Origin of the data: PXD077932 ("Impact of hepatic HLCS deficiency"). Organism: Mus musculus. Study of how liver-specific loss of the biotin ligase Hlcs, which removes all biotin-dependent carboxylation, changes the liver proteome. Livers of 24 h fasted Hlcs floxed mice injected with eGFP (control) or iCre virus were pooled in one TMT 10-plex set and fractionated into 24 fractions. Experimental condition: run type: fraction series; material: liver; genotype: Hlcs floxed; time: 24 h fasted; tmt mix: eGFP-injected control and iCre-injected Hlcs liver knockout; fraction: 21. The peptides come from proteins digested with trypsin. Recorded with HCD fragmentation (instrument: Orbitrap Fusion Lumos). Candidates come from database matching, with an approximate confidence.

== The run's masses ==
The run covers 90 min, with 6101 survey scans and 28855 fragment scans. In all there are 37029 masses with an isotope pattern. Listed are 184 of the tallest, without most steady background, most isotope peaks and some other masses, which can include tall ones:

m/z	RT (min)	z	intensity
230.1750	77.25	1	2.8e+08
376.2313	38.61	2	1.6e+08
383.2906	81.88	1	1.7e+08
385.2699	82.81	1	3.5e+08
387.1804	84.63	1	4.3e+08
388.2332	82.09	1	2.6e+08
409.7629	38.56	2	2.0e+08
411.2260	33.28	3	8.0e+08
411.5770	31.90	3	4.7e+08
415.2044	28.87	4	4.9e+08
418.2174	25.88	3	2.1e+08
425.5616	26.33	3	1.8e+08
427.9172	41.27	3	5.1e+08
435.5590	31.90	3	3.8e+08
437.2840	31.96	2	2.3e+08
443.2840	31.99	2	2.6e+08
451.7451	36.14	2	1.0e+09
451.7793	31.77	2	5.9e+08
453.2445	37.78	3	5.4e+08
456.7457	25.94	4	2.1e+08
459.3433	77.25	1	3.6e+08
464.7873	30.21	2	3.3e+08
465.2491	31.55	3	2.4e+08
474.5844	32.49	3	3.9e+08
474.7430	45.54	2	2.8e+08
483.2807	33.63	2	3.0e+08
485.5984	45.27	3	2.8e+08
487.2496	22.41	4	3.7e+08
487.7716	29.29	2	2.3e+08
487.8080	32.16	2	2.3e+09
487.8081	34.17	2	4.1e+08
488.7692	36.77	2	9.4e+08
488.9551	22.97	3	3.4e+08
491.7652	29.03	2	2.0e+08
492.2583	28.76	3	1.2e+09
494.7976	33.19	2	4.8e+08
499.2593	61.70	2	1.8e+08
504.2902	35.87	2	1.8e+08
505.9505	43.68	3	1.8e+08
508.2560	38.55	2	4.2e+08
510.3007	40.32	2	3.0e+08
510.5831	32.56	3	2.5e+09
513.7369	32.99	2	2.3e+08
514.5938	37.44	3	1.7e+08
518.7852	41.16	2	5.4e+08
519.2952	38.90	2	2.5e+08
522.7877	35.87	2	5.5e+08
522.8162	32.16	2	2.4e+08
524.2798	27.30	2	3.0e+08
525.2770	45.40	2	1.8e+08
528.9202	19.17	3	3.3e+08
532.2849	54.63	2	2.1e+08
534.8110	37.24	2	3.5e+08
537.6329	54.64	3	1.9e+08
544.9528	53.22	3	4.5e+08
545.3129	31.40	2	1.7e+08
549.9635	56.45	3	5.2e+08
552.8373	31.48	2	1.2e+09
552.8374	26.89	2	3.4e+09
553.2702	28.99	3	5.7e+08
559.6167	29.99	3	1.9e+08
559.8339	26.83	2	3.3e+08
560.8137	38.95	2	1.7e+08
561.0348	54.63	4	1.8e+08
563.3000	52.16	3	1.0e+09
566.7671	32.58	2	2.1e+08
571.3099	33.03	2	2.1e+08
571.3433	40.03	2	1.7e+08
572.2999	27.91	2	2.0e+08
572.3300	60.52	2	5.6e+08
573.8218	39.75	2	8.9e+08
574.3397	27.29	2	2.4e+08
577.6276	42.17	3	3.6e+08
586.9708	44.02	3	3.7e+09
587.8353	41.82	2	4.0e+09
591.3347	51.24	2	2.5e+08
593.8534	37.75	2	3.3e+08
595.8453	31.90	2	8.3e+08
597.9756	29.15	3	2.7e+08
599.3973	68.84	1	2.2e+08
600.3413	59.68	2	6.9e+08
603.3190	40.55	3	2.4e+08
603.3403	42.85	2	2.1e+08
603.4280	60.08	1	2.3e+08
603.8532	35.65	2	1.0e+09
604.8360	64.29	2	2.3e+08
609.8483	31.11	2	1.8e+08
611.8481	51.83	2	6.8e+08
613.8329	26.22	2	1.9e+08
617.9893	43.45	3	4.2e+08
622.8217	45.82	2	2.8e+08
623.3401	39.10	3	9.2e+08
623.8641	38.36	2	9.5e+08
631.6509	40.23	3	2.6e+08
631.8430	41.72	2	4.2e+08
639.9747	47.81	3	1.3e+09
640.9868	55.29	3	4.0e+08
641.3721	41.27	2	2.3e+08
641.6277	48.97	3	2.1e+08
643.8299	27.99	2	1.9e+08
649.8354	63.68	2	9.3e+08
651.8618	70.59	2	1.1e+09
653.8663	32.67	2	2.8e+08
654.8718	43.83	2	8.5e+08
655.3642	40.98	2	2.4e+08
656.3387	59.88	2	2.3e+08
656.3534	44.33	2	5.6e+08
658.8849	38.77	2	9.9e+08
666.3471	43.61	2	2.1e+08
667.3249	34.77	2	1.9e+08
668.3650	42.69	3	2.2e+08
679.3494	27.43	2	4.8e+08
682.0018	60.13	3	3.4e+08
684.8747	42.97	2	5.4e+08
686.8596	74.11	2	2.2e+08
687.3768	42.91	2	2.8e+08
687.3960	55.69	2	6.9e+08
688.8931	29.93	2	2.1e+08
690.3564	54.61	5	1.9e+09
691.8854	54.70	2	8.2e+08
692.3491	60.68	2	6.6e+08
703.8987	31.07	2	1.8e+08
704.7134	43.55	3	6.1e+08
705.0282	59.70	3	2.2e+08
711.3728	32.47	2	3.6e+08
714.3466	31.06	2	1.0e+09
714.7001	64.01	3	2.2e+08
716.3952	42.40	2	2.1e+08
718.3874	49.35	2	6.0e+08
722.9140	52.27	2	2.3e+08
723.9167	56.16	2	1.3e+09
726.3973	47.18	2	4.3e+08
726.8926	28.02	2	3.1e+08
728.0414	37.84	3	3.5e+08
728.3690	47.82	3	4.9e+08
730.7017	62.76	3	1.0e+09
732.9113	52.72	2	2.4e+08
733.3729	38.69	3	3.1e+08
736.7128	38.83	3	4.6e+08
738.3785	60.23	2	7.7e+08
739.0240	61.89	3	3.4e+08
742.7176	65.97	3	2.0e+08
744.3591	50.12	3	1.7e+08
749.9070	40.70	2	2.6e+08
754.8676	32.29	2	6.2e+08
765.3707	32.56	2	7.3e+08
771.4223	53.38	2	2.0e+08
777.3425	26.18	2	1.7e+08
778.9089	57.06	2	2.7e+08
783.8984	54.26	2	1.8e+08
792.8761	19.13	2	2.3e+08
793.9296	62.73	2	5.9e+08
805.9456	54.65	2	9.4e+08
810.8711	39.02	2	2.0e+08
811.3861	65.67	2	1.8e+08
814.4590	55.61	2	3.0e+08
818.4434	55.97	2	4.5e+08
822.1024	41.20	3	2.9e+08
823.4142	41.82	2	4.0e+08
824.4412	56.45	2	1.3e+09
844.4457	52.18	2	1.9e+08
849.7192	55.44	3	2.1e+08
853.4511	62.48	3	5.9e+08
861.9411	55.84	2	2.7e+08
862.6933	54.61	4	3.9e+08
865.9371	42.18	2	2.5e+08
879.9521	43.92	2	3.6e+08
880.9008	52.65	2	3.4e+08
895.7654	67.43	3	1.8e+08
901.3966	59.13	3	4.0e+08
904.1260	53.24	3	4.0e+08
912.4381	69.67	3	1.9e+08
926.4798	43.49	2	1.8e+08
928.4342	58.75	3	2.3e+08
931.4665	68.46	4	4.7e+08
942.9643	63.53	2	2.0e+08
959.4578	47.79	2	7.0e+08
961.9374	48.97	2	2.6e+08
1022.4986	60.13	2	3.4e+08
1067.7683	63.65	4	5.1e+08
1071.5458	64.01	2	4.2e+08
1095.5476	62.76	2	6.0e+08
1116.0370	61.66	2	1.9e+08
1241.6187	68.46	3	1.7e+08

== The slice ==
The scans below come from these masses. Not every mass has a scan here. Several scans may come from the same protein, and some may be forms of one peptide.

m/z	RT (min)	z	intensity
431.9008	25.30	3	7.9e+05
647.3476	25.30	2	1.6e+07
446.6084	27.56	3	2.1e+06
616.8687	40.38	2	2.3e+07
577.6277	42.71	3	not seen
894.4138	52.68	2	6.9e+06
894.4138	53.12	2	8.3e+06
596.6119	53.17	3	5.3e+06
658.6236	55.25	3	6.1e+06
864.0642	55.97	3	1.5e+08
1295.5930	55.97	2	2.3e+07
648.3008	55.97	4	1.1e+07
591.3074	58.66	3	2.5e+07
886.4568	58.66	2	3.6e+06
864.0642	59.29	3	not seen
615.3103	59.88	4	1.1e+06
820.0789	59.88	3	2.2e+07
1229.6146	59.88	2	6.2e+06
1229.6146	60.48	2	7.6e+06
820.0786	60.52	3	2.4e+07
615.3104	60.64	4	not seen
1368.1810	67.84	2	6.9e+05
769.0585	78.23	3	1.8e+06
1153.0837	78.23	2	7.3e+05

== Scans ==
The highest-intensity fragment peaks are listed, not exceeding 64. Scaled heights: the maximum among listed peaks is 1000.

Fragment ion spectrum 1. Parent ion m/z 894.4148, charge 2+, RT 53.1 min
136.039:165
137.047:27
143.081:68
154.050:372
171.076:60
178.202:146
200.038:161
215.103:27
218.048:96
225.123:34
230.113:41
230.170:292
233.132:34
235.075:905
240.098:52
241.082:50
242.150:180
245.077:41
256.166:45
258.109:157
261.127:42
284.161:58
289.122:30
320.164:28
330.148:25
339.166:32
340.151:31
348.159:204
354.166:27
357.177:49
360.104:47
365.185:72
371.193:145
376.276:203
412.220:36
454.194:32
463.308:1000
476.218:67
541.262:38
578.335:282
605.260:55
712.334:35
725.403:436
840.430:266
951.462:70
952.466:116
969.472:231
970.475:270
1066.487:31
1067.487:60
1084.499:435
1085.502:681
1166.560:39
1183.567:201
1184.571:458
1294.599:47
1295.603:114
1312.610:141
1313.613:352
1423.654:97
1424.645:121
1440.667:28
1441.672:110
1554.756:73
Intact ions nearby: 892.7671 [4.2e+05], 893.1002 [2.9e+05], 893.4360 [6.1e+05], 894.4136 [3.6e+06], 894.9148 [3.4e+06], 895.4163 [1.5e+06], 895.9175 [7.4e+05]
Plausible peptides:
- SM(ox)IQEVDEDFDSK(tmt) (confidence 99%)
Labelled peaks: 171.076 [b2-CH4SO], 215.103 [internal VD], 230.113 [internal QE-CO], 230.170 [tag ion], 233.132 [internal M(ox)I-CO], 235.075 [b2], 240.098 [internal QE-H2O], 242.150 [internal IQ], 245.077 [internal DE], 258.109 [internal QE], 261.127 [internal M(ox)I], 284.161 [b3-CH4SO], 320.164 [a3], 330.148 [b3-H2O], 339.166 [internal QEV-H2O], 348.159 [b3], 357.177 [internal QEV], 360.104 [internal DED], 371.193 [internal IQE], 376.276 [y1], 412.220 [b4-CH4SO], 463.308 [y2], 476.218 [b4], 541.262 [b5-CH4SO], 578.335 [y3], 605.260 [b5], 725.403 [y4], 840.430 [y5], 951.462 [y6-H2O], 969.472 [y6], 970.475 [y6 isotope], 1066.487 [y7-H2O], 1084.499 [y7], 1183.567 [y8], 1294.599 [y9-H2O], 1312.610 [y9], 1423.654 [y10-NH3], 1424.645 [y10-NH3 isotope], 1440.667 [y10]

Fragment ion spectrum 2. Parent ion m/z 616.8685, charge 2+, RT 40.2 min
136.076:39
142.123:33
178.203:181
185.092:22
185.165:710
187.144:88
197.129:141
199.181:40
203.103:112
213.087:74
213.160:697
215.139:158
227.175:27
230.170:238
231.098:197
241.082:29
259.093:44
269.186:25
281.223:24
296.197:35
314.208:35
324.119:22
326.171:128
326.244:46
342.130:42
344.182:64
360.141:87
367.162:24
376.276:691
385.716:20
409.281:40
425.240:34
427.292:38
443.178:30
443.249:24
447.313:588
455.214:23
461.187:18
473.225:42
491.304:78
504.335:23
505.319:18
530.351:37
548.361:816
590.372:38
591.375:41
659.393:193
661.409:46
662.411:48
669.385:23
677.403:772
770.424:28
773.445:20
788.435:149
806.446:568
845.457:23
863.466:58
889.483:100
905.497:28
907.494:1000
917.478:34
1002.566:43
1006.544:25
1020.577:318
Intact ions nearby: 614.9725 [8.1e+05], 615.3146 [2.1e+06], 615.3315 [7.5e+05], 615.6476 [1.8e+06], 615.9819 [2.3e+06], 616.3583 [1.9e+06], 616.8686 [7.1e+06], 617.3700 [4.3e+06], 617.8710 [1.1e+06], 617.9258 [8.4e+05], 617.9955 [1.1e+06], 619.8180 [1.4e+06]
Plausible peptides:
- LVITEETAK(tmt) (confidence 99%)
Labelled peaks: 185.165 [a2], 187.144 [internal IT-CO], 197.129 [internal IT-H2O], 203.103 [internal TE-CO], 213.087 [internal TE-H2O], 213.160 [b2], 215.139 [internal IT], 230.170 [tag ion], 231.098 [internal TE], 241.082 [internal EE-H2O], 259.093 [internal EE], 296.197 [internal VIT-H2O], 314.208 [internal VIT], 326.171 [internal ITE-H2O], 326.244 [b3], 342.130 [internal TEE-H2O], 344.182 [internal ITE], 360.141 [internal TEE], 376.276 [y1], 409.281 [b4-H2O], 427.292 [b4], 443.249 [internal VITE], 447.313 [y2], 461.187 [internal TEET], 473.225 [internal ITEE], 530.351 [y3-H2O], 548.361 [y3], 659.393 [y4-H2O], 677.403 [y4], 788.435 [y5-H2O], 806.446 [y5], 889.483 [y6-H2O], 907.494 [y6], 1002.566 [y7-H2O], 1020.577 [y7]

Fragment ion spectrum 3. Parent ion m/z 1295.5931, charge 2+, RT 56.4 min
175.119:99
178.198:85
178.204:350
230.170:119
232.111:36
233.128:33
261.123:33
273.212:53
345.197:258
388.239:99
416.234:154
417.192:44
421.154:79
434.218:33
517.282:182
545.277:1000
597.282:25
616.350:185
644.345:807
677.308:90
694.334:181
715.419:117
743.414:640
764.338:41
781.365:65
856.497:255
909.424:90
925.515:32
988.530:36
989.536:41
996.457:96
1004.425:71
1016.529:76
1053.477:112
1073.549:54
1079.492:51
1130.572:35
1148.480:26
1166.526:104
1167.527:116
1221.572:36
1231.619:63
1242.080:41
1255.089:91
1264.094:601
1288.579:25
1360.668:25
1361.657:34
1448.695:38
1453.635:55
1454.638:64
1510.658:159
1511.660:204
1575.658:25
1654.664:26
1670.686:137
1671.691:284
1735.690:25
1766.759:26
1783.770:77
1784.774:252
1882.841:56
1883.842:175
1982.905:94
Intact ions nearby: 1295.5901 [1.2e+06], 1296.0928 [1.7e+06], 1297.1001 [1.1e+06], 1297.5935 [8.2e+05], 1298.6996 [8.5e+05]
Plausible peptides:
- (tmt)-DAEVVLC(cam)GGTESM(ox)SQSPYC(cam)VR (confidence 99%)
Labelled peaks: 175.119 [y1], 230.170 [tag ion], 233.128 [internal PY-CO], 261.123 [internal PY], 345.197 [b1], 388.239 [a2], 416.234 [b2], 417.192 [y3-NH3], 421.154 [internal PYC(cam)], 434.218 [y3], 517.282 [a3], 545.277 [b3], 597.282 [y4], 616.350 [a4], 644.345 [b4], 677.308 [y5-NH3], 694.334 [y5], 715.419 [a5], 743.414 [b5], 764.338 [y6-NH3], 781.365 [y6], 856.497 [b6], 909.424 [y7], 988.530 [a7], 989.536 [a7 isotope], 996.457 [y8], 1016.529 [b7], 1073.549 [b8], 1079.492 [y9-CH4SO], 1130.572 [b9], 1166.526 [y10-CH4SO], 1167.527 [y10-CH4SO isotope], 1231.619 [b10], 1360.668 [b11], 1453.635 [y13-CH4SO], 1454.638 [y13-CH4SO isotope], 1510.658 [y14-CH4SO], 1511.660 [y14-CH4SO isotope], 1670.686 [y15-CH4SO], 1783.770 [y16-CH4SO], 1882.841 [y17-CH4SO]

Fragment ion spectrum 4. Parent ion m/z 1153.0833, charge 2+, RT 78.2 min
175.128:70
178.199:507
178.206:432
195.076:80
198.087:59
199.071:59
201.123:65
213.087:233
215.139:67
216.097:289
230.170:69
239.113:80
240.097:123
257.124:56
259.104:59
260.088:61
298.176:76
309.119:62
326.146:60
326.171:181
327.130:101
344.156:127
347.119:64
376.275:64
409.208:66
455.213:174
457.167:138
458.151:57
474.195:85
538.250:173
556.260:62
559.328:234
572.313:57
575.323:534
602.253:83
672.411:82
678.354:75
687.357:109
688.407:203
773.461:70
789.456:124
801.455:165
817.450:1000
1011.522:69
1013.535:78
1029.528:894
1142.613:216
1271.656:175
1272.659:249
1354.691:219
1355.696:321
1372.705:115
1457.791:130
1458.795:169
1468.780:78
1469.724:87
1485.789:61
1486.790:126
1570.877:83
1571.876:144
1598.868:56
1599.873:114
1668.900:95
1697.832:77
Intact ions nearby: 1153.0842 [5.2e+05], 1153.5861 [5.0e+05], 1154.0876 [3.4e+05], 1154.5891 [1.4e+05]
Plausible peptides: no peptide assigned

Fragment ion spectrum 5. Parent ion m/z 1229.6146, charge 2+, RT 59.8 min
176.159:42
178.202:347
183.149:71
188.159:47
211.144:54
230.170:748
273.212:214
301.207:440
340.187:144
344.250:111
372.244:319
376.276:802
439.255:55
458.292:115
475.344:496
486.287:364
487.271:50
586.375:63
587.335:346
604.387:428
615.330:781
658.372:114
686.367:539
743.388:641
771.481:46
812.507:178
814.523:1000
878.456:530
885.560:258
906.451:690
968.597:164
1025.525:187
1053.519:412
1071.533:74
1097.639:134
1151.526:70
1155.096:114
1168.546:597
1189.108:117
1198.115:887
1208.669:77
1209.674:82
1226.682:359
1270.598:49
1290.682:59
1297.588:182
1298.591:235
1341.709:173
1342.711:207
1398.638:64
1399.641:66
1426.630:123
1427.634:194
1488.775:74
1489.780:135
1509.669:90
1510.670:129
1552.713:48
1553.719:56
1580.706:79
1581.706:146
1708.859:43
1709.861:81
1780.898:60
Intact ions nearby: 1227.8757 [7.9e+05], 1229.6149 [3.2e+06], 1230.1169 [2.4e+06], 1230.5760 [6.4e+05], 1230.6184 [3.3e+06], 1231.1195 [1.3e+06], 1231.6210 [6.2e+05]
Plausible peptides:
- (tmt)-AANEAGYFN(deam)EEM(ox)APIEVK(tmt) (confidence 99%)
Labelled peaks: 183.149 [internal PI-CO], 211.144 [internal PI], 230.170 [tag ion], 273.212 [a1], 301.207 [b1], 340.187 [internal PIE], 344.250 [a2], 372.244 [b2], 376.276 [y1], 439.255 [internal PIEV], 458.292 [a3], 475.344 [y2], 486.287 [b3], 586.375 [y3-H2O], 587.335 [a4], 604.387 [y3], 615.330 [b4], 658.372 [a5], 686.367 [b5], 743.388 [b6], 814.523 [y5], 878.456 [a7], 885.560 [y6], 906.451 [b7], 968.597 [y7-CH4SO], 1025.525 [a8], 1053.519 [b8], 1097.639 [y8-CH4SO], 1151.526 [b9-NH3], 1168.546 [b9], 1226.682 [y9-CH4SO], 1290.682 [y9], 1297.588 [b10], 1298.591 [b10 isotope], 1341.709 [y10-CH4SO], 1342.711 [y10-CH4SO isotope], 1398.638 [a11], 1399.641 [a11 isotope], 1426.630 [b11], 1427.634 [b11 isotope], 1488.775 [y11-CH4SO], 1509.669 [b12-CH4SO], 1510.670 [b12-CH4SO isotope], 1580.706 [b13-CH4SO], 1581.706 [b13-CH4SO isotope], 1708.859 [y13-CH4SO], 1709.861 [y13-CH4SO isotope]

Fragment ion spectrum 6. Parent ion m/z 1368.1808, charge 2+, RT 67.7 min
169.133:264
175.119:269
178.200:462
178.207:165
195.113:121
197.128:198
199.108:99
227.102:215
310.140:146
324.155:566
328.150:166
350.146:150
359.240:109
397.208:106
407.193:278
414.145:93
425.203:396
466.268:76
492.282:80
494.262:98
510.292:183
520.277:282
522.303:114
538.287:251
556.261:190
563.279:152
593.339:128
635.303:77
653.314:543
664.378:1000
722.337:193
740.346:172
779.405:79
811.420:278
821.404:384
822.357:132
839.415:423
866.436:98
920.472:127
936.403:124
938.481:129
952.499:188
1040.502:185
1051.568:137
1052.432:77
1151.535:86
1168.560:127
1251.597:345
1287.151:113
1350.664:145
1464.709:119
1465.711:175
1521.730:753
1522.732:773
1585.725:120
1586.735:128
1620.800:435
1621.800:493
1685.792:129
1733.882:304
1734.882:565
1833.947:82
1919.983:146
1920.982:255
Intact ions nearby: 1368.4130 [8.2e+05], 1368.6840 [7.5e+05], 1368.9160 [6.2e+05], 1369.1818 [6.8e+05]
Plausible peptides:
- VPPETIDSVIVGNVM(ox)QSSSDAAYLAR (confidence 99%)
Labelled peaks: 169.133 [a2], 175.119 [y1], 197.128 [b2], 310.140 [internal PET-H2O], 324.155 [internal PPE], 328.150 [internal PET], 359.240 [y3], 425.203 [internal PPET], 522.303 [y4], 538.287 [internal PPETI], 556.261 [internal PETID], 593.339 [y5], 653.314 [internal PPETID], 664.378 [y6], 779.405 [y7], 811.420 [a8], 821.404 [b8-H2O], 839.415 [b8], 866.436 [y8], 920.472 [b9-H2O], 938.481 [b9], 1040.502 [y10], 1051.568 [b10], 1151.535 [y11-NH3], 1168.560 [y11], 1251.597 [y12-CH4SO], 1350.664 [y13-CH4SO], 1464.709 [y14-CH4SO], 1465.711 [y14-CH4SO isotope], 1521.730 [y15-CH4SO], 1522.732 [y15-CH4SO isotope], 1585.725 [y15], 1586.735 [y15 isotope], 1620.800 [y16-CH4SO], 1621.800 [y16-CH4SO isotope], 1733.882 [y17-CH4SO], 1734.882 [y17-CH4SO isotope], 1919.983 [y19-CH4SO], 1920.982 [y19-CH4SO isotope]

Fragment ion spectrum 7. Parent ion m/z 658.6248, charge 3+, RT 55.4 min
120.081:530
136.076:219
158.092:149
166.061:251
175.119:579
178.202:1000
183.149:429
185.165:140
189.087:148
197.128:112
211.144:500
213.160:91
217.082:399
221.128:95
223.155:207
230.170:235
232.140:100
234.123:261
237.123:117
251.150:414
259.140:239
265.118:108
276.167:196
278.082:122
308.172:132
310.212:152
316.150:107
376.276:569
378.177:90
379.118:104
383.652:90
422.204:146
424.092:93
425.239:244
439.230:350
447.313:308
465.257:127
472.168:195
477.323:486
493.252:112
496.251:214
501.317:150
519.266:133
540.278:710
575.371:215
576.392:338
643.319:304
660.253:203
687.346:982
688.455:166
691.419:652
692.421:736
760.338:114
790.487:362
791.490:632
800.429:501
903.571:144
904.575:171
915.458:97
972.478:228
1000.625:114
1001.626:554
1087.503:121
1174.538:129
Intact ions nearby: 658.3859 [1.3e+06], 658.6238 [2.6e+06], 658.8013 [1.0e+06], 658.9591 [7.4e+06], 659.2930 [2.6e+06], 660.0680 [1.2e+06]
Plausible peptides: unassigned

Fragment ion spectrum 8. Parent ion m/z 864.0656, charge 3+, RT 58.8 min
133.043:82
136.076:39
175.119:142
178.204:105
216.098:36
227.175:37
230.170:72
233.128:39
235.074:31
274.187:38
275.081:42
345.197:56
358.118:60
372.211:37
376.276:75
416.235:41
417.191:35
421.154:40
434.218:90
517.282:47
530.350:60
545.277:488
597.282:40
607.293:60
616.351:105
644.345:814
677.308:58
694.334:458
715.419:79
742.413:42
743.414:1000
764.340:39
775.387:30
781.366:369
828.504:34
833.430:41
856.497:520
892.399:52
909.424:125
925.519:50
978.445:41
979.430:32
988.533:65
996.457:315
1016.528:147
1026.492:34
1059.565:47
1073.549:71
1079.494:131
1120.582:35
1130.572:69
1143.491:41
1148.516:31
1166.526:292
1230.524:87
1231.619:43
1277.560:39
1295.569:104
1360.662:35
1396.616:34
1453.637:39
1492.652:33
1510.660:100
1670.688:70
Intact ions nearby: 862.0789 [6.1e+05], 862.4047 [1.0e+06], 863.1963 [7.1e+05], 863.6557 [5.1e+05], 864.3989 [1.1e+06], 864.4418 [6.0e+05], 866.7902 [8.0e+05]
Same neutral mass as scan 3, at another charge, but 2 min later. The peaks in common include that scan's b11, y1, y3, y4, y5, y6, y7 and y8.
Plausible peptides:
- (tmt)-DAEVVLC(cam)GGTESM(ox)SQSPYC(cam)VR (confidence 99%)
Labelled peaks: 133.043 [C(cam) immonium], 136.076 [Y immonium], 175.119 [y1], 216.098 [internal SQ], 230.170 [tag ion], 235.074 [internal SM(ox)], 274.187 [y2], 275.081 [internal C(cam)GG], 345.197 [b1], 416.235 [b2], 417.191 [y3-NH3], 421.154 [internal PYC(cam)], 434.218 [y3], 517.282 [a3], 545.277 [b3], 597.282 [y4], 616.351 [a4], 644.345 [b4], 677.308 [y5-NH3], 694.334 [y5], 715.419 [a5], 743.414 [b5], 764.340 [y6-NH3], 781.366 [y6], 828.504 [a6], 856.497 [b6], 892.399 [y7-NH3], 909.424 [y7], 978.445 [y8-H2O], 979.430 [y8-NH3], 988.533 [a7], 996.457 [y8], 1016.528 [b7], 1073.549 [b8], 1079.494 [y9-CH4SO], 1130.572 [b9], 1143.491 [y9], 1166.526 [y10-CH4SO], 1230.524 [y10], 1231.619 [b10], 1295.569 [y11-CH4SO], 1360.662 [b11], 1396.616 [y12-CH4SO], 1453.637 [y13-CH4SO], 1510.660 [y14-CH4SO], 1670.688 [y15-CH4SO]

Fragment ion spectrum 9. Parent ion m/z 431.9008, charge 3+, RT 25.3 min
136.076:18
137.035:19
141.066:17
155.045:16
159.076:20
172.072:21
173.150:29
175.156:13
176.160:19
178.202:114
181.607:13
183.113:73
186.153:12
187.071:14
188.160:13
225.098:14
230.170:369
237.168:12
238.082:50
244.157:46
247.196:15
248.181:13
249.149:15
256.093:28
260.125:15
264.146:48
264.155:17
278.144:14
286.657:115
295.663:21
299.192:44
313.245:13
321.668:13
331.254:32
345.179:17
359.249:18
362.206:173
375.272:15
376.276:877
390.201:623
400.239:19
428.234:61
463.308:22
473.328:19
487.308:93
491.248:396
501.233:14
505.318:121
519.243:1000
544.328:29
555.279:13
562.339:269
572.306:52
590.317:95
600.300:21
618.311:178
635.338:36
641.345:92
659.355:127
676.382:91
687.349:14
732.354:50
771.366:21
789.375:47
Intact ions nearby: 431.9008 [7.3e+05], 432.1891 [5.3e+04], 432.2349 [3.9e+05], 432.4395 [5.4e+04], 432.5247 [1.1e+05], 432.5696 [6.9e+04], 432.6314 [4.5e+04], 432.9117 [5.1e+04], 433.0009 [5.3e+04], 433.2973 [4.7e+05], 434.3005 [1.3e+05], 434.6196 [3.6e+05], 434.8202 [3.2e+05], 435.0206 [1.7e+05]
Plausible peptides:
- (tmt)-C(cam)EVNGEK(tmt) (confidence 99%)
Labelled peaks: 159.076 [internal GE-CO], 172.072 [internal NG], 187.071 [internal GE], 230.170 [tag ion], 244.157 [y2-H2O++], 359.249 [y1-NH3], 362.206 [a1], 376.276 [y1], 390.201 [b1], 487.308 [y2-H2O], 491.248 [a2], 501.233 [b2-H2O], 505.318 [y2], 519.243 [b2], 544.328 [y3-H2O], 562.339 [y3], 590.317 [a3], 600.300 [b3-H2O], 618.311 [b3], 659.355 [y4-NH3], 676.382 [y4], 732.354 [b4], 771.366 [b5-H2O], 789.375 [b5]

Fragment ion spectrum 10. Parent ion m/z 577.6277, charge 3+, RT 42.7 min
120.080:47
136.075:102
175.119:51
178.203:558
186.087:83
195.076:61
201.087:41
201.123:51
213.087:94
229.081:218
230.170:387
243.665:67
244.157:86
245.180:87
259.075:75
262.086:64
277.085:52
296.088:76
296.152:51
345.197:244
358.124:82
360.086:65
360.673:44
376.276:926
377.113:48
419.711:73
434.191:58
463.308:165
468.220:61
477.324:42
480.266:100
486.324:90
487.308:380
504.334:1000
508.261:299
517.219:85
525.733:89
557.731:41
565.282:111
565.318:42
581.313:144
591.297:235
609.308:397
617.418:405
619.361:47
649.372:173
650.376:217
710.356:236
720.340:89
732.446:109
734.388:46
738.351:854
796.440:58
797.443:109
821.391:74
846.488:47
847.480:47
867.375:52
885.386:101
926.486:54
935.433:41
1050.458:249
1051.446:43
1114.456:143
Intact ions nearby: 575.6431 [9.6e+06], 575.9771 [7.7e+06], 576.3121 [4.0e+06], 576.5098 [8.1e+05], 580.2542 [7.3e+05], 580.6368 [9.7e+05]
Plausible peptides:
- (tmt)-DYTEM(ox)NDLQK(tmt) (confidence 99%)
Labelled peaks: 136.075 [Y immonium], 230.170 [tag ion], 244.157 [y2-NH3++], 259.075 [internal EM(ox)-H2O], 262.086 [internal M(ox)N], 277.085 [internal EM(ox)], 345.197 [b1], 376.276 [y1], 377.113 [internal M(ox)ND], 480.266 [a2], 486.324 [y2-H2O], 487.308 [y2-NH3], 504.334 [y2], 508.261 [b2], 581.313 [a3], 591.297 [b3-H2O], 609.308 [b3], 617.418 [y3], 710.356 [a4], 720.340 [b4-H2O], 732.446 [y4], 738.351 [b4], 821.391 [b5-CH4SO], 846.488 [y5], 867.375 [b5-H2O], 885.386 [b5], 935.433 [b6-CH4SO], 1050.458 [b7-CH4SO], 1114.456 [b7]

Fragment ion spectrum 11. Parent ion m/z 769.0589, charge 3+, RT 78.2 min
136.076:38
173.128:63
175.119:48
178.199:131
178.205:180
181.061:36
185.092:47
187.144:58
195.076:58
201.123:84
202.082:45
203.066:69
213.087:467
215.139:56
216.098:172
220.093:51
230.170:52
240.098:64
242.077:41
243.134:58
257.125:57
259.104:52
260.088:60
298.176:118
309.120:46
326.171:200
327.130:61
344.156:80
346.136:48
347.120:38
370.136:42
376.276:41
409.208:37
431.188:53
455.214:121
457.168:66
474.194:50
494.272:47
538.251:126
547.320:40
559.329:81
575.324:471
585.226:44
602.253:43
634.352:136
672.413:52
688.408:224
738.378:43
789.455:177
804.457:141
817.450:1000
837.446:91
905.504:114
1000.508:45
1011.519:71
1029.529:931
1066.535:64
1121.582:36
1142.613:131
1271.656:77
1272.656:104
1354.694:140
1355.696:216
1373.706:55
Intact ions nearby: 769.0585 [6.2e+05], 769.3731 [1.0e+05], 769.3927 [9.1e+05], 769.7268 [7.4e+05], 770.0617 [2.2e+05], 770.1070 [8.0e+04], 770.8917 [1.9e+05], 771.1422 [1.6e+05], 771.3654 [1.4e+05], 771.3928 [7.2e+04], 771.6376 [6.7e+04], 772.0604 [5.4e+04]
Plausible peptides: none found

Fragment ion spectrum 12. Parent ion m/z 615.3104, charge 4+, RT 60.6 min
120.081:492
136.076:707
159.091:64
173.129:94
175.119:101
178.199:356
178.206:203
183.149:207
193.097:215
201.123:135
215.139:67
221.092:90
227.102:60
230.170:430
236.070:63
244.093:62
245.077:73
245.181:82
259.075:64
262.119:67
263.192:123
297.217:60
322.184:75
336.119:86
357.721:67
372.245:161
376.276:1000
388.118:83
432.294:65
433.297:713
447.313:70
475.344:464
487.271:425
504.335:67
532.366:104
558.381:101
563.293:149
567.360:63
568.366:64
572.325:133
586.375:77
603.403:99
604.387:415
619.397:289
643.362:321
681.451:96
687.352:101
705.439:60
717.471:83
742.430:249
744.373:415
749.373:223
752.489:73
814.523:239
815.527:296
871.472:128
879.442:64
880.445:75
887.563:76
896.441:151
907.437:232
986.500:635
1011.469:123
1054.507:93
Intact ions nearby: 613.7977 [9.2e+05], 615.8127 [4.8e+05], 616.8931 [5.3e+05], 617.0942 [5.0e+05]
The same neutral mass as scan 5, at another charge. A modification may sit on another residue here, which would move the fragments between the two sites. The peaks in common include scan 5's b2, y1, y2, y3 and y5.
Plausible peptides:
- (tmt)-AAN(deam)EAGYFNEEM(ox)APIEVK(tmt) (confidence 99%)
Labelled peaks: 120.081 [F immonium], 136.076 [Y immonium], 193.097 [internal GY-CO], 221.092 [internal GY], 230.170 [tag ion], 244.093 [internal NE], 245.077 [internal N(deam)E], 262.119 [internal FN], 372.245 [b2], 376.276 [y1], 475.344 [y2], 487.271 [b3], 586.375 [y3-H2O], 604.387 [y3], 687.352 [b5], 717.471 [y4], 744.373 [b6], 814.523 [y5], 879.442 [a7], 907.437 [b7], 1054.507 [b8]

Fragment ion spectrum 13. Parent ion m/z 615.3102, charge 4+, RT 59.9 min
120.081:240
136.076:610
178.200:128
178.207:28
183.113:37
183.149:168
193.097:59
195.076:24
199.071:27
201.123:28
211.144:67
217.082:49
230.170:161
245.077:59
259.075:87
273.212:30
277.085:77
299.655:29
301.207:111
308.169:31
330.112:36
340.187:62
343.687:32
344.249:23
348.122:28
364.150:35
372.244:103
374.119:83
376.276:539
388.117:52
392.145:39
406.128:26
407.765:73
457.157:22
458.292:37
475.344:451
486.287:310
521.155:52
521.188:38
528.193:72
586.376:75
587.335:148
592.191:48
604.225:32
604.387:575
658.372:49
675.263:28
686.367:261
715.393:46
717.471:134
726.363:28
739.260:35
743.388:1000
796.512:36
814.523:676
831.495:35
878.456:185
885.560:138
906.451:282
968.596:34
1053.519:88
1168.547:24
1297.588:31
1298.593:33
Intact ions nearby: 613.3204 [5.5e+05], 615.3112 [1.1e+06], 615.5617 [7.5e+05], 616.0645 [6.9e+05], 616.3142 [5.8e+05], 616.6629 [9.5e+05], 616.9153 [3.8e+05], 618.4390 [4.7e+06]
Same precursor as scan 12. A modification may sit on another residue here, which would move the fragments between the two sites. The peaks in common include scan 12's b2, y1, y2, y3, y4 and y5.
Plausible peptides:
- (tmt)-AANEAGYFN(deam)EEM(ox)APIEVK(tmt) (confidence 99%)
Labelled peaks: 120.081 [F immonium], 136.076 [Y immonium], 183.149 [internal PI-CO], 211.144 [internal PI], 217.082 [internal N(deam)E-CO], 230.170 [tag ion], 245.077 [internal N(deam)E], 259.075 [internal EM(ox)-H2O], 273.212 [a1], 277.085 [internal EM(ox)], 301.207 [b1], 330.112 [internal EM(ox)A-H2O], 340.187 [internal PIE], 344.249 [a2], 348.122 [internal EM(ox)A], 372.244 [b2], 374.119 [internal N(deam)EE], 376.276 [y1], 388.117 [internal EEM(ox)-H2O], 392.145 [internal FN(deam)E], 406.128 [internal EEM(ox)], 407.765 [y5++], 458.292 [a3], 475.344 [y2], 486.287 [b3], 521.155 [internal N(deam)EEM(ox)], 521.188 [internal FN(deam)EE], 586.376 [y3-H2O], 604.387 [y3], 658.372 [a5], 686.367 [b5], 715.393 [a6], 717.471 [y4], 726.363 [b6-NH3], 743.388 [b6], 796.512 [y5-H2O], 814.523 [y5], 878.456 [a7], 885.560 [y6], 906.451 [b7], 968.596 [y7-CH4SO], 1053.519 [b8], 1168.547 [b9], 1297.588 [b10], 1298.593 [b10 isotope]

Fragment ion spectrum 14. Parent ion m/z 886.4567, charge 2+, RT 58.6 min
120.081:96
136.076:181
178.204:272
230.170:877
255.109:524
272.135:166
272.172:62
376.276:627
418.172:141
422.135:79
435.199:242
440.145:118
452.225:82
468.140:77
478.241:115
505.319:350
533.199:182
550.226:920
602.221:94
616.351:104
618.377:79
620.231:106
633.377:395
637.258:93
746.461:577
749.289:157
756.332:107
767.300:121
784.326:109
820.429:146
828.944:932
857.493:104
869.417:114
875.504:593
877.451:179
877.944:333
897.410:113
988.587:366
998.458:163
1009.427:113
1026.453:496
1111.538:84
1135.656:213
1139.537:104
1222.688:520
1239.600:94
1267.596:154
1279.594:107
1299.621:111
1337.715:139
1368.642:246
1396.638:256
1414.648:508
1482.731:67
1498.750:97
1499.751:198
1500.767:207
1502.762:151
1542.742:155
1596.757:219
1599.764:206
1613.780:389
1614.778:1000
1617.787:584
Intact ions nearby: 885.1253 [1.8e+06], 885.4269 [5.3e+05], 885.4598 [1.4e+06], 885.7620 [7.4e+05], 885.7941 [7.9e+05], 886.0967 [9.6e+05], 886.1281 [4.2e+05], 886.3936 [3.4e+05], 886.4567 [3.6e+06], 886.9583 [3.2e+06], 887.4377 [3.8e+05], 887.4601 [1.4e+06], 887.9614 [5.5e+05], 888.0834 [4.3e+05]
Plausible peptides:
- DRYDSFIELQEK(tmt) (confidence 99%)
Labelled peaks: 120.081 [F immonium], 136.076 [Y immonium], 230.170 [tag ion], 255.109 [b2-NH3], 272.135 [b2], 376.276 [y1], 418.172 [b3-NH3], 435.199 [b3], 505.319 [y2], 533.199 [b4-NH3], 550.226 [b4], 616.351 [y3-NH3], 620.231 [b5-NH3], 633.377 [y3], 637.258 [b5], 746.461 [y4], 756.332 [a6], 767.300 [b6-NH3], 784.326 [b6], 820.429 [y11-NH3++], 828.944 [y11++], 857.493 [y5-H2O], 869.417 [a7], 875.504 [y5], 877.451 [prec-H2O++], 877.944 [prec-NH3++], 897.410 [b7], 988.587 [y6], 998.458 [a8], 1009.427 [b8-NH3], 1026.453 [b8], 1111.538 [a9], 1135.656 [y7], 1139.537 [b9], 1222.688 [y8], 1239.600 [a10], 1267.596 [b10], 1337.715 [y9], 1368.642 [a11], 1396.638 [b11], 1500.767 [y10]

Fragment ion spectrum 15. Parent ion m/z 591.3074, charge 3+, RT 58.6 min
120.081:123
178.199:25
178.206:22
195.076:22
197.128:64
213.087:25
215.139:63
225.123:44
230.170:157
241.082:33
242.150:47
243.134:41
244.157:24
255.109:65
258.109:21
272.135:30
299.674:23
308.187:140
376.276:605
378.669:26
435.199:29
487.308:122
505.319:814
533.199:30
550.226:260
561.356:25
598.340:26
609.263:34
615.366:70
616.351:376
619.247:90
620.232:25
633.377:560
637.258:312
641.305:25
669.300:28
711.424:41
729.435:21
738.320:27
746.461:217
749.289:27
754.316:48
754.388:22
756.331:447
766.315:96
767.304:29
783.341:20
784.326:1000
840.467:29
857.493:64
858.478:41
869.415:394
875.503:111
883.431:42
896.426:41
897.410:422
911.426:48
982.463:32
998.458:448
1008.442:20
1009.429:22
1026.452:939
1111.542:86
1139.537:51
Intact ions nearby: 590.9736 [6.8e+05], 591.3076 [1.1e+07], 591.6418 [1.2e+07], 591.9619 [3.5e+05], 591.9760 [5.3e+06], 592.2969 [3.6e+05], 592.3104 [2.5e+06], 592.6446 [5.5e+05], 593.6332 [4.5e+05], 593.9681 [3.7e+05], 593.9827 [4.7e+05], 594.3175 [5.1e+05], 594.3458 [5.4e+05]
Same neutral mass as scan 14, at another charge and at about the same time. The peaks in common include scan 14's b7, b8, b9, y1, y2, y3, y4 and y5.
Plausible peptides:
- DRYDSFIELQEK(tmt) (confidence 99%)
Labelled peaks: 120.081 [F immonium], 215.139 [internal IE-CO], 225.123 [internal IE-H2O], 230.170 [tag ion], 242.150 [internal LQ], 243.134 [internal IE], 244.157 [y2-H2O++], 255.109 [b2-NH3], 258.109 [internal QE], 272.135 [b2], 308.187 [y3-H2O++], 376.276 [y1], 435.199 [b3], 487.308 [y2-H2O], 505.319 [y2], 533.199 [b4-NH3], 550.226 [b4], 609.263 [a5], 615.366 [y3-H2O], 616.351 [y3-NH3], 619.247 [b5-H2O], 620.232 [b5-NH3], 633.377 [y3], 637.258 [b5], 729.435 [y4-NH3], 746.461 [y4], 756.331 [a6], 766.315 [b6-H2O], 767.304 [b6-NH3], 784.326 [b6], 857.493 [y5-H2O], 858.478 [y5-NH3], 869.415 [a7], 875.503 [y5], 897.410 [b7], 998.458 [a8], 1008.442 [b8-H2O], 1009.429 [b8-NH3], 1026.452 [b8], 1111.542 [a9], 1139.537 [b9]

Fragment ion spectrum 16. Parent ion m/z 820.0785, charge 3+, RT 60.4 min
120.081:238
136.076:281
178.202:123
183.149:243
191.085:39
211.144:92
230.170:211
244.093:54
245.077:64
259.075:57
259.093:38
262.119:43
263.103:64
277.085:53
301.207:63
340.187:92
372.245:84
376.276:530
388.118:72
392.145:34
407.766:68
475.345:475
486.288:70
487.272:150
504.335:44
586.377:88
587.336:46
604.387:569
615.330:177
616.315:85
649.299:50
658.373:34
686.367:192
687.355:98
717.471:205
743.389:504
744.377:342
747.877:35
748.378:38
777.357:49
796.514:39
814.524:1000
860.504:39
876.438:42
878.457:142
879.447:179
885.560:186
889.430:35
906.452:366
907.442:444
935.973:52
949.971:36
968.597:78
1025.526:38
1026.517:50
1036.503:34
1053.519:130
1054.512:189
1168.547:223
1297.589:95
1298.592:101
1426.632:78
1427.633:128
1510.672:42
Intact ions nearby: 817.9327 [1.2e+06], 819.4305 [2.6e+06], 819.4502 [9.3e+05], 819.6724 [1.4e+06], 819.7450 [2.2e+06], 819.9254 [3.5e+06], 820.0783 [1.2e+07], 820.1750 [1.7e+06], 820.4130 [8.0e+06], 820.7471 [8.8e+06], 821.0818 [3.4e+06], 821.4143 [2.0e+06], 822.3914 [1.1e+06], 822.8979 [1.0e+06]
Same neutral mass as scan 5, in a different charge state. Shared peaks include scan 5's b9, b10, b11, y1, y2, y3, y5 and y6.
Plausible peptides:
- (tmt)-AANEAGYFN(deam)EEM(ox)APIEVK(tmt) (confidence 95%)
Labelled peaks: 120.081 [F immonium], 136.076 [Y immonium], 183.149 [internal PI-CO], 211.144 [internal PI], 230.170 [tag ion], 244.093 [internal NE], 245.077 [internal N(deam)E], 259.075 [internal EM(ox)-H2O], 259.093 [internal EE], 263.103 [internal FN(deam)], 277.085 [internal EM(ox)], 301.207 [b1], 340.187 [internal PIE], 372.245 [b2], 376.276 [y1], 392.145 [internal FN(deam)E], 407.766 [y5++], 475.345 [y2], 486.288 [b3], 586.377 [y3-H2O], 587.336 [a4], 604.387 [y3], 615.330 [b4], 658.373 [a5], 686.367 [b5], 717.471 [y4], 743.389 [b6], 796.514 [y5-H2O], 814.524 [y5], 878.457 [a7], 885.560 [y6], 889.430 [b7-NH3], 906.452 [b7], 968.597 [y7-CH4SO], 1025.526 [a8], 1036.503 [b8-NH3], 1053.519 [b8], 1168.547 [b9], 1297.589 [b10], 1298.592 [b10 isotope], 1426.632 [b11], 1427.633 [b11 isotope]

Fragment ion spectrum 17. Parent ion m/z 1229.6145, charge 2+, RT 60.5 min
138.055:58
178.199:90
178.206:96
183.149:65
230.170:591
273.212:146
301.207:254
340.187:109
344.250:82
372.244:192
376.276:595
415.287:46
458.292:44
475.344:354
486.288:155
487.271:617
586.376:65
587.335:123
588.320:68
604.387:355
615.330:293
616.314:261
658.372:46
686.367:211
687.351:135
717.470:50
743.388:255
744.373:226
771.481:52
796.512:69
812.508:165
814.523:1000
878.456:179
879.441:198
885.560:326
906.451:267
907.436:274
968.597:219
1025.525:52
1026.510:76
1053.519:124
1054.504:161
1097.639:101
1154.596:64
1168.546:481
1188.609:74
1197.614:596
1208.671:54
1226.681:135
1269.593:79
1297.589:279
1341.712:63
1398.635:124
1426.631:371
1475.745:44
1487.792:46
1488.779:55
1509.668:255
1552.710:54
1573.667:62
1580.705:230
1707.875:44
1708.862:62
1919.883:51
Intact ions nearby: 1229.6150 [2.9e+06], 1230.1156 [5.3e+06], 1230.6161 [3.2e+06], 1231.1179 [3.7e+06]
The same precursor as scan 5. A modification may sit on another residue here, which would move the fragments between the two sites. Shared peaks include scan 5's b9, b10, b11, y1, y2, y3, y5 and y6.
Plausible peptides:
- (tmt)-AAN(deam)EAGYFNEEM(ox)APIEVK(tmt) (confidence 55%)
- (tmt)-AANEAGYFN(deam)EEM(ox)APIEVK(tmt) (confidence 40%)
Same sequence; the site is what is uncertain.
Labelled peaks, taking the likeliest candidate: 230.170 [tag ion], 273.212 [a1], 301.207 [b1], 340.187 [internal PIE], 344.250 [a2], 372.244 [b2], 376.276 [y1], 475.344 [y2], 487.271 [b3], 586.376 [y3-H2O], 588.320 [a4], 604.387 [y3], 616.314 [b4], 687.351 [b5], 717.470 [y4], 744.373 [b6], 796.512 [y5-H2O], 814.523 [y5], 879.441 [a7], 885.560 [y6], 907.436 [b7], 968.597 [y7-CH4SO], 1026.510 [a8], 1054.504 [b8], 1097.639 [y8-CH4SO], 1168.546 [b9], 1197.614 [prec-CH4SO++], 1226.681 [y9-CH4SO], 1269.593 [a10], 1297.589 [b10], 1398.635 [a11], 1426.631 [b11], 1487.792 [y11-CH4SO], 1509.668 [b12-CH4SO], 1573.667 [b12], 1580.705 [b13-CH4SO], 1707.875 [y13-CH4SO], 1919.883 [b16-CH4SO]

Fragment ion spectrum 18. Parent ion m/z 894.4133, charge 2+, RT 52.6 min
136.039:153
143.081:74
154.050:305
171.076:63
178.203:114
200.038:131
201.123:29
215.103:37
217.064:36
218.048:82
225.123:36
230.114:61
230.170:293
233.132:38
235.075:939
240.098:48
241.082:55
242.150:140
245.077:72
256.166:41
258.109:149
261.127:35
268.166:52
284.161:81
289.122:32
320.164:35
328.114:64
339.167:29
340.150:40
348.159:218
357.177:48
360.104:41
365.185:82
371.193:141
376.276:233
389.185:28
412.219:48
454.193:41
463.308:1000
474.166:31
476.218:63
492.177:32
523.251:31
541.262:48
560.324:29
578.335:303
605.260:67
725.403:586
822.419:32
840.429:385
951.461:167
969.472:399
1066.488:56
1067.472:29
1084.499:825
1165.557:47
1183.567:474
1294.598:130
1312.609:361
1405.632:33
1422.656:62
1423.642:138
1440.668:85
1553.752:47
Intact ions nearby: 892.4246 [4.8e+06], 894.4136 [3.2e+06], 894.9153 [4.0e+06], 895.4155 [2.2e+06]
The same precursor as scan 1 and at about the same time. Recurring here: that scan's y3, y4, y5, y6, y7, y8, y9 and y10.
Plausible peptides:
- SM(ox)IQEVDEDFDSK(tmt) (confidence 99%)
Labelled peaks: 171.076 [b2-CH4SO], 215.103 [internal VD], 217.064 [b2-H2O], 230.114 [internal QE-CO], 230.170 [tag ion], 233.132 [internal M(ox)I-CO], 235.075 [b2], 240.098 [internal QE-H2O], 242.150 [internal IQ], 245.077 [internal DE], 258.109 [internal QE], 261.127 [internal M(ox)I], 284.161 [b3-CH4SO], 320.164 [a3], 339.167 [internal QEV-H2O], 348.159 [b3], 357.177 [internal QEV], 360.104 [internal DED], 371.193 [internal IQE], 376.276 [y1], 389.185 [internal M(ox)IQ], 412.219 [b4-CH4SO], 463.308 [y2], 476.218 [b4], 541.262 [b5-CH4SO], 560.324 [y3-H2O], 578.335 [y3], 605.260 [b5], 725.403 [y4], 822.419 [y5-H2O], 840.429 [y5], 951.461 [y6-H2O], 969.472 [y6], 1066.488 [y7-H2O], 1067.472 [y7-NH3], 1084.499 [y7], 1165.557 [y8-H2O], 1183.567 [y8], 1294.598 [y9-H2O], 1312.609 [y9], 1422.656 [y10-H2O], 1423.642 [y10-NH3], 1440.668 [y10], 1553.752 [y11]

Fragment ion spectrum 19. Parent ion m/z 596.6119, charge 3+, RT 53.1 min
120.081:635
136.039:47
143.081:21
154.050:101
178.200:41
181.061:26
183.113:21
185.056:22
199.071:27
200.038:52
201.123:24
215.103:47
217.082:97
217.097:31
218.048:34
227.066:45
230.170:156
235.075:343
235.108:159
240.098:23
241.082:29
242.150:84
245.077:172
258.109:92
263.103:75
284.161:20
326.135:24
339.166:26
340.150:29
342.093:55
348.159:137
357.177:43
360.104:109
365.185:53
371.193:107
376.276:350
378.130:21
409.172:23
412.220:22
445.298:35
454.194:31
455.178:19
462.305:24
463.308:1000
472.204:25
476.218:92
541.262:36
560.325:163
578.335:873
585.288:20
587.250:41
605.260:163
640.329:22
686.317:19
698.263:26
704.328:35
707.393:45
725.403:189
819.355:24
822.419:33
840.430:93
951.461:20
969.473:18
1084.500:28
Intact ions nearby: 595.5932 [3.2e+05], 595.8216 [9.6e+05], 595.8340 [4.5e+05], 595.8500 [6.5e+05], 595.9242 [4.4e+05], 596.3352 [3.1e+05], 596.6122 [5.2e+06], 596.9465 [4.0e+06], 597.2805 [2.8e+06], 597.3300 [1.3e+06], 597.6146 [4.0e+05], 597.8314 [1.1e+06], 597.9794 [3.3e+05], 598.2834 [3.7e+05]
The same neutral mass as scan 1, at another charge and at about the same time. Shared peaks include scan 1's b5, y1, y2, y3, y4, y5, y6 and y7.
Plausible peptides:
- SM(ox)IQEVDEDFDSK(tmt) (confidence 99%)
Labelled peaks: 120.081 [F immonium], 215.103 [internal VD], 217.082 [internal DE-CO], 227.066 [internal DE-H2O], 230.170 [tag ion], 235.075 [b2], 235.108 [internal DF-CO], 240.098 [internal QE-H2O], 242.150 [internal IQ], 245.077 [internal DE], 258.109 [internal QE], 263.103 [internal DF], 284.161 [b3-CH4SO], 339.166 [internal QEV-H2O], 342.093 [internal DED-H2O], 348.159 [b3], 357.177 [internal QEV], 360.104 [internal DED], 371.193 [internal IQE], 376.276 [y1], 378.130 [internal DFD], 412.220 [b4-CH4SO], 445.298 [y2-H2O], 463.308 [y2], 472.204 [internal QEVD], 476.218 [b4], 541.262 [b5-CH4SO], 560.325 [y3-H2O], 578.335 [y3], 587.250 [b5-H2O], 605.260 [b5], 640.329 [b6-CH4SO], 686.317 [b6-H2O], 704.328 [b6], 707.393 [y4-H2O], 725.403 [y4], 819.355 [b7], 822.419 [y5-H2O], 840.430 [y5], 951.461 [y6-H2O], 969.473 [y6], 1084.500 [y7]

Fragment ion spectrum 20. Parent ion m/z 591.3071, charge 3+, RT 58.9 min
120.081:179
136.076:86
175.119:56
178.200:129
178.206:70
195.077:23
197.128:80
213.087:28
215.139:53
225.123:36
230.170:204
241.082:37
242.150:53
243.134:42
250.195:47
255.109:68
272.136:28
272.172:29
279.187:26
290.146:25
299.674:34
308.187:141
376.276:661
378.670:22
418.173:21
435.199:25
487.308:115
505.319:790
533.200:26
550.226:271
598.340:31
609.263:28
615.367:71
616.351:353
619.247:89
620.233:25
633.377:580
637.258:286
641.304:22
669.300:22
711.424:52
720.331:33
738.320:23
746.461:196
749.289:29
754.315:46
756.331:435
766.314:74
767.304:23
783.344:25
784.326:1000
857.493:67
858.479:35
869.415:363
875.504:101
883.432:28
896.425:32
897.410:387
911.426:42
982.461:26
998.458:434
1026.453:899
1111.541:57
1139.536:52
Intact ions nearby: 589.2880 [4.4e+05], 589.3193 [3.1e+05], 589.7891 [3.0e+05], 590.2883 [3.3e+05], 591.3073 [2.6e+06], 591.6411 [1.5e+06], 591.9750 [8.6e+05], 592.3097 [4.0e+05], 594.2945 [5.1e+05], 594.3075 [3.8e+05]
Same neutral mass as scan 14, in a different charge state and at about the same time. Shared peaks include scan 14's b7, b8, b9, y1, y2, y3, y4 and y5.
Plausible peptides:
- DRYDSFIELQEK(tmt) (confidence 99%)
Labelled peaks: 120.081 [F immonium], 136.076 [Y immonium], 215.139 [internal IE-CO], 225.123 [internal IE-H2O], 230.170 [tag ion], 242.150 [internal LQ], 243.134 [internal IE], 255.109 [b2-NH3], 272.136 [b2], 308.187 [y3-H2O++], 376.276 [y1], 418.173 [b3-NH3], 435.199 [b3], 487.308 [y2-H2O], 505.319 [y2], 533.200 [b4-NH3], 550.226 [b4], 609.263 [a5], 615.367 [y3-H2O], 616.351 [y3-NH3], 619.247 [b5-H2O], 620.233 [b5-NH3], 633.377 [y3], 637.258 [b5], 746.461 [y4], 756.331 [a6], 766.314 [b6-H2O], 767.304 [b6-NH3], 784.326 [b6], 857.493 [y5-H2O], 858.479 [y5-NH3], 869.415 [a7], 875.504 [y5], 897.410 [b7], 998.458 [a8], 1026.453 [b8], 1111.541 [a9], 1139.536 [b9]

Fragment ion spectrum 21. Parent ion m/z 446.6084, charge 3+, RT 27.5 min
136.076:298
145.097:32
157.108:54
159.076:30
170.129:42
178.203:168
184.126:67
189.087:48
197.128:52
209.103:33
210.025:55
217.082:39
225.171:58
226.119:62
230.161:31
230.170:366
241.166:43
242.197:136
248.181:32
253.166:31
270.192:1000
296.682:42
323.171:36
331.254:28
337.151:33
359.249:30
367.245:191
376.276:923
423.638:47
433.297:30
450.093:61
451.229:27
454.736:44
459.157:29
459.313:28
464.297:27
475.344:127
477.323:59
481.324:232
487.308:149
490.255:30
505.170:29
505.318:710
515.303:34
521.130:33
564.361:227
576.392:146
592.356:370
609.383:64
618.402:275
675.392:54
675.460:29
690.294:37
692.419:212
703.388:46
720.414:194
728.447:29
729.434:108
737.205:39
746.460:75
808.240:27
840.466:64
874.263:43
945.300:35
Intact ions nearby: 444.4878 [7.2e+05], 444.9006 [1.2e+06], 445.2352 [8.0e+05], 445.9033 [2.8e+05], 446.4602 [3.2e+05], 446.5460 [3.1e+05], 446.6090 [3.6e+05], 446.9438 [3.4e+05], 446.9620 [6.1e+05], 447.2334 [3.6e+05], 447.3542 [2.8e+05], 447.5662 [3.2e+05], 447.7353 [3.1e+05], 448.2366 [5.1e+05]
Plausible peptides:
- RLPPQQIEK(tmt) (confidence 99%)
Labelled peaks: 184.126 [b3++], 226.119 [internal PQ], 230.170 [tag ion], 242.197 [a2], 253.166 [y2++], 270.192 [b2], 296.682 [b5++], 323.171 [internal PPQ], 359.249 [y1-NH3], 367.245 [b3], 376.276 [y1], 451.229 [internal PPQQ], 464.297 [b4], 487.308 [y2-H2O], 505.318 [y2], 564.361 [a5], 592.356 [b5], 618.402 [y3], 692.419 [a6], 703.388 [b6-NH3], 720.414 [b6], 728.447 [y4-H2O], 729.434 [y4-NH3], 746.460 [y4]

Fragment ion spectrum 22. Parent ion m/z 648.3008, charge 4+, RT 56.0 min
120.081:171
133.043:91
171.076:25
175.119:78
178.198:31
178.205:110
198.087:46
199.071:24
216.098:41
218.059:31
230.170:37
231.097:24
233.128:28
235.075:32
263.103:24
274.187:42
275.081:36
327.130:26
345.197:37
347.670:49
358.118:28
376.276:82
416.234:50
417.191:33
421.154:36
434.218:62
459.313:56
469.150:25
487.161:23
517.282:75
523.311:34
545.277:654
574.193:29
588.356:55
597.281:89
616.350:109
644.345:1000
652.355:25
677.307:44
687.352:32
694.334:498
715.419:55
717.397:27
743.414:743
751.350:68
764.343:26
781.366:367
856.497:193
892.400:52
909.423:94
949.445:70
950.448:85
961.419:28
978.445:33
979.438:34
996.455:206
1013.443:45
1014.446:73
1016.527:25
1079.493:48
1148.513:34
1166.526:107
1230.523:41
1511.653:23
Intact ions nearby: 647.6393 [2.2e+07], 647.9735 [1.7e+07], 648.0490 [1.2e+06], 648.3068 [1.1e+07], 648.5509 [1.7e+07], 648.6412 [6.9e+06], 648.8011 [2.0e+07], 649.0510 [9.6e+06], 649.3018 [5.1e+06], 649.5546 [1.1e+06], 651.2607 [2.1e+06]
Same neutral mass as scan 8, in a different charge state, but 3 min earlier. Recurring here: scan 8's y2, y3, y4, y5, y6, y7, y8 and y10.
Plausible peptides:
- (tmt)-DAEVVLC(cam)GGTESM(ox)SQSPYC(cam)VR (confidence 99%)
Labelled peaks: 133.043 [C(cam) immonium], 175.119 [y1], 198.087 [internal SQ-H2O], 216.098 [internal SQ], 218.059 [internal C(cam)G], 230.170 [tag ion], 231.097 [internal TE], 235.075 [internal SM(ox)], 274.187 [y2], 275.081 [internal C(cam)GG], 345.197 [b1], 347.670 [y5++], 416.234 [b2], 417.191 [y3-NH3], 421.154 [internal PYC(cam)], 434.218 [y3], 517.282 [a3], 545.277 [b3], 597.281 [y4], 616.350 [a4], 644.345 [b4], 677.307 [y5-NH3], 694.334 [y5], 715.419 [a5], 743.414 [b5], 764.343 [y6-NH3], 781.366 [y6], 856.497 [b6], 892.400 [y7-NH3], 909.423 [y7], 978.445 [y8-H2O], 979.438 [y8-NH3], 996.455 [y8], 1014.446 [y18-H2O++], 1016.527 [b7], 1079.493 [y9-CH4SO], 1166.526 [y10-CH4SO], 1230.523 [y10]

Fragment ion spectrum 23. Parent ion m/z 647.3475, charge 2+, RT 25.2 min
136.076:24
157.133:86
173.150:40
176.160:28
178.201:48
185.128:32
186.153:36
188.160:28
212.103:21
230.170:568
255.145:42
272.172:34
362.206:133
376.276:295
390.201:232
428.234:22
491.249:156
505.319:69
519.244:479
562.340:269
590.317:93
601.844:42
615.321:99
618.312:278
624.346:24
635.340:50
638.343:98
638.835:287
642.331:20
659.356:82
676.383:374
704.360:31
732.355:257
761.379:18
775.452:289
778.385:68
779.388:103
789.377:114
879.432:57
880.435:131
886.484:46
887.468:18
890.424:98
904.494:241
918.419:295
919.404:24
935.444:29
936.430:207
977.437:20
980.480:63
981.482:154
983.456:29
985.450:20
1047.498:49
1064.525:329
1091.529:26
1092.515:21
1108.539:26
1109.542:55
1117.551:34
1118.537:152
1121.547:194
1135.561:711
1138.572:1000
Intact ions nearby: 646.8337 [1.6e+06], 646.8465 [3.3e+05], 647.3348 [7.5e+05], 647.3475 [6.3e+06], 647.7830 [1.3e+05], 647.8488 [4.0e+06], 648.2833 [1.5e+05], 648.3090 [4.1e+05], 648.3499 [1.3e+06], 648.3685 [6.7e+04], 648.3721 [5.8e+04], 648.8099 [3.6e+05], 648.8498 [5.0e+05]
Same neutral mass as scan 9, at another charge and at about the same time. The peaks in common include scan 9's b2, b3, b4, b5, y1, y2, y3 and y4.
Plausible peptides:
- (tmt)-C(cam)EVNGEK(tmt) (confidence 99%)
Labelled peaks: 230.170 [tag ion], 362.206 [a1], 376.276 [y1], 390.201 [b1], 491.249 [a2], 505.319 [y2], 519.244 [b2], 562.340 [y3], 590.317 [a3], 618.312 [b3], 638.343 [prec-H2O++], 638.835 [prec-NH3++], 659.356 [y4-NH3], 676.383 [y4], 704.360 [a4], 732.355 [b4], 761.379 [a5], 775.452 [y5], 789.377 [b5], 886.484 [y6-H2O], 887.468 [y6-NH3], 890.424 [a6], 904.494 [y6], 918.419 [b6]

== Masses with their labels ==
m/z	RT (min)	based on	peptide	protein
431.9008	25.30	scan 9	(tmt)-C(cam)EVNGEK(tmt)	Gpx1
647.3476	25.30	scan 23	(tmt)-C(cam)EVNGEK(tmt)	Gpx1
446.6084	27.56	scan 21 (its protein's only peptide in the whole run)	RLPPQQIEK(tmt)	Capzb (rests on one peptide)
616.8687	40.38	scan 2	LVITEETAK(tmt)	Farsb
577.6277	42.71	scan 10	(tmt)-DYTEM(ox)NDLQK(tmt)	Gpx1
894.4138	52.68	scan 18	SM(ox)IQEVDEDFDSK(tmt)	Efhd2
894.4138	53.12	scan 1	SM(ox)IQEVDEDFDSK(tmt)	Efhd2
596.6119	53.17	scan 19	SM(ox)IQEVDEDFDSK(tmt)	Efhd2
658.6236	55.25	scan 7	no label	-
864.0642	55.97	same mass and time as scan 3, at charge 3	(tmt)-DAEVVLC(cam)GGTESM(ox)SQSPYC(cam)VR	Acaa2
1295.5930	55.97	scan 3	(tmt)-DAEVVLC(cam)GGTESM(ox)SQSPYC(cam)VR	Acaa2
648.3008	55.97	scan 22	(tmt)-DAEVVLC(cam)GGTESM(ox)SQSPYC(cam)VR	Acaa2
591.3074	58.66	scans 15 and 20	DRYDSFIELQEK(tmt)	Farsb
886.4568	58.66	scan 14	DRYDSFIELQEK(tmt)	Farsb
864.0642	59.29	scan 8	(tmt)-DAEVVLC(cam)GGTESM(ox)SQSPYC(cam)VR	Acaa2
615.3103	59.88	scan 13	(tmt)-AANEAGYFN(deam)EEM(ox)APIEVK(tmt)	Acaa2
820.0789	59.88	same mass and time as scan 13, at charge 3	(tmt)-AANEAGYFN(deam)EEM(ox)APIEVK(tmt)	Acaa2
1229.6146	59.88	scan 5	(tmt)-AANEAGYFN(deam)EEM(ox)APIEVK(tmt)	Acaa2
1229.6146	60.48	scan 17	(tmt)-AAN(deam)EAGYFNEEM(ox)APIEVK(tmt) (site uncertain)	Acaa2
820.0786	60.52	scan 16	(tmt)-AANEAGYFN(deam)EEM(ox)APIEVK(tmt)	Acaa2
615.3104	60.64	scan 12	(tmt)-AAN(deam)EAGYFNEEM(ox)APIEVK(tmt)	Acaa2
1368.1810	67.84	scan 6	VPPETIDSVIVGNVM(ox)QSSSDAAYLAR	Acaa2
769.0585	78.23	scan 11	no label	-
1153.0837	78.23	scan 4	no label	-

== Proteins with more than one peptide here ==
- Scans 2, 14, 15 and 20: 2 peptides of Phenylalanine--tRNA ligase beta subunit (Farsb, Q9WUA2). These scans cover residues 108-116 and 134-145 of its 589 residues.
- Scans 3, 5, 6, 8, 12, 13, 16, 17 and 22: 3 peptides of 3-ketoacyl-CoA thiolase, mitochondrial (Acaa2, Q8BWT1). These scans cover residues 46-71, 110-130 and 192-209 of its 397 residues.
- Scans 9, 10 and 23: 2 peptides of Glutathione peroxidase 1 (Gpx1, P11352). These scans cover residues 53-62 and 113-119 of its 201 residues.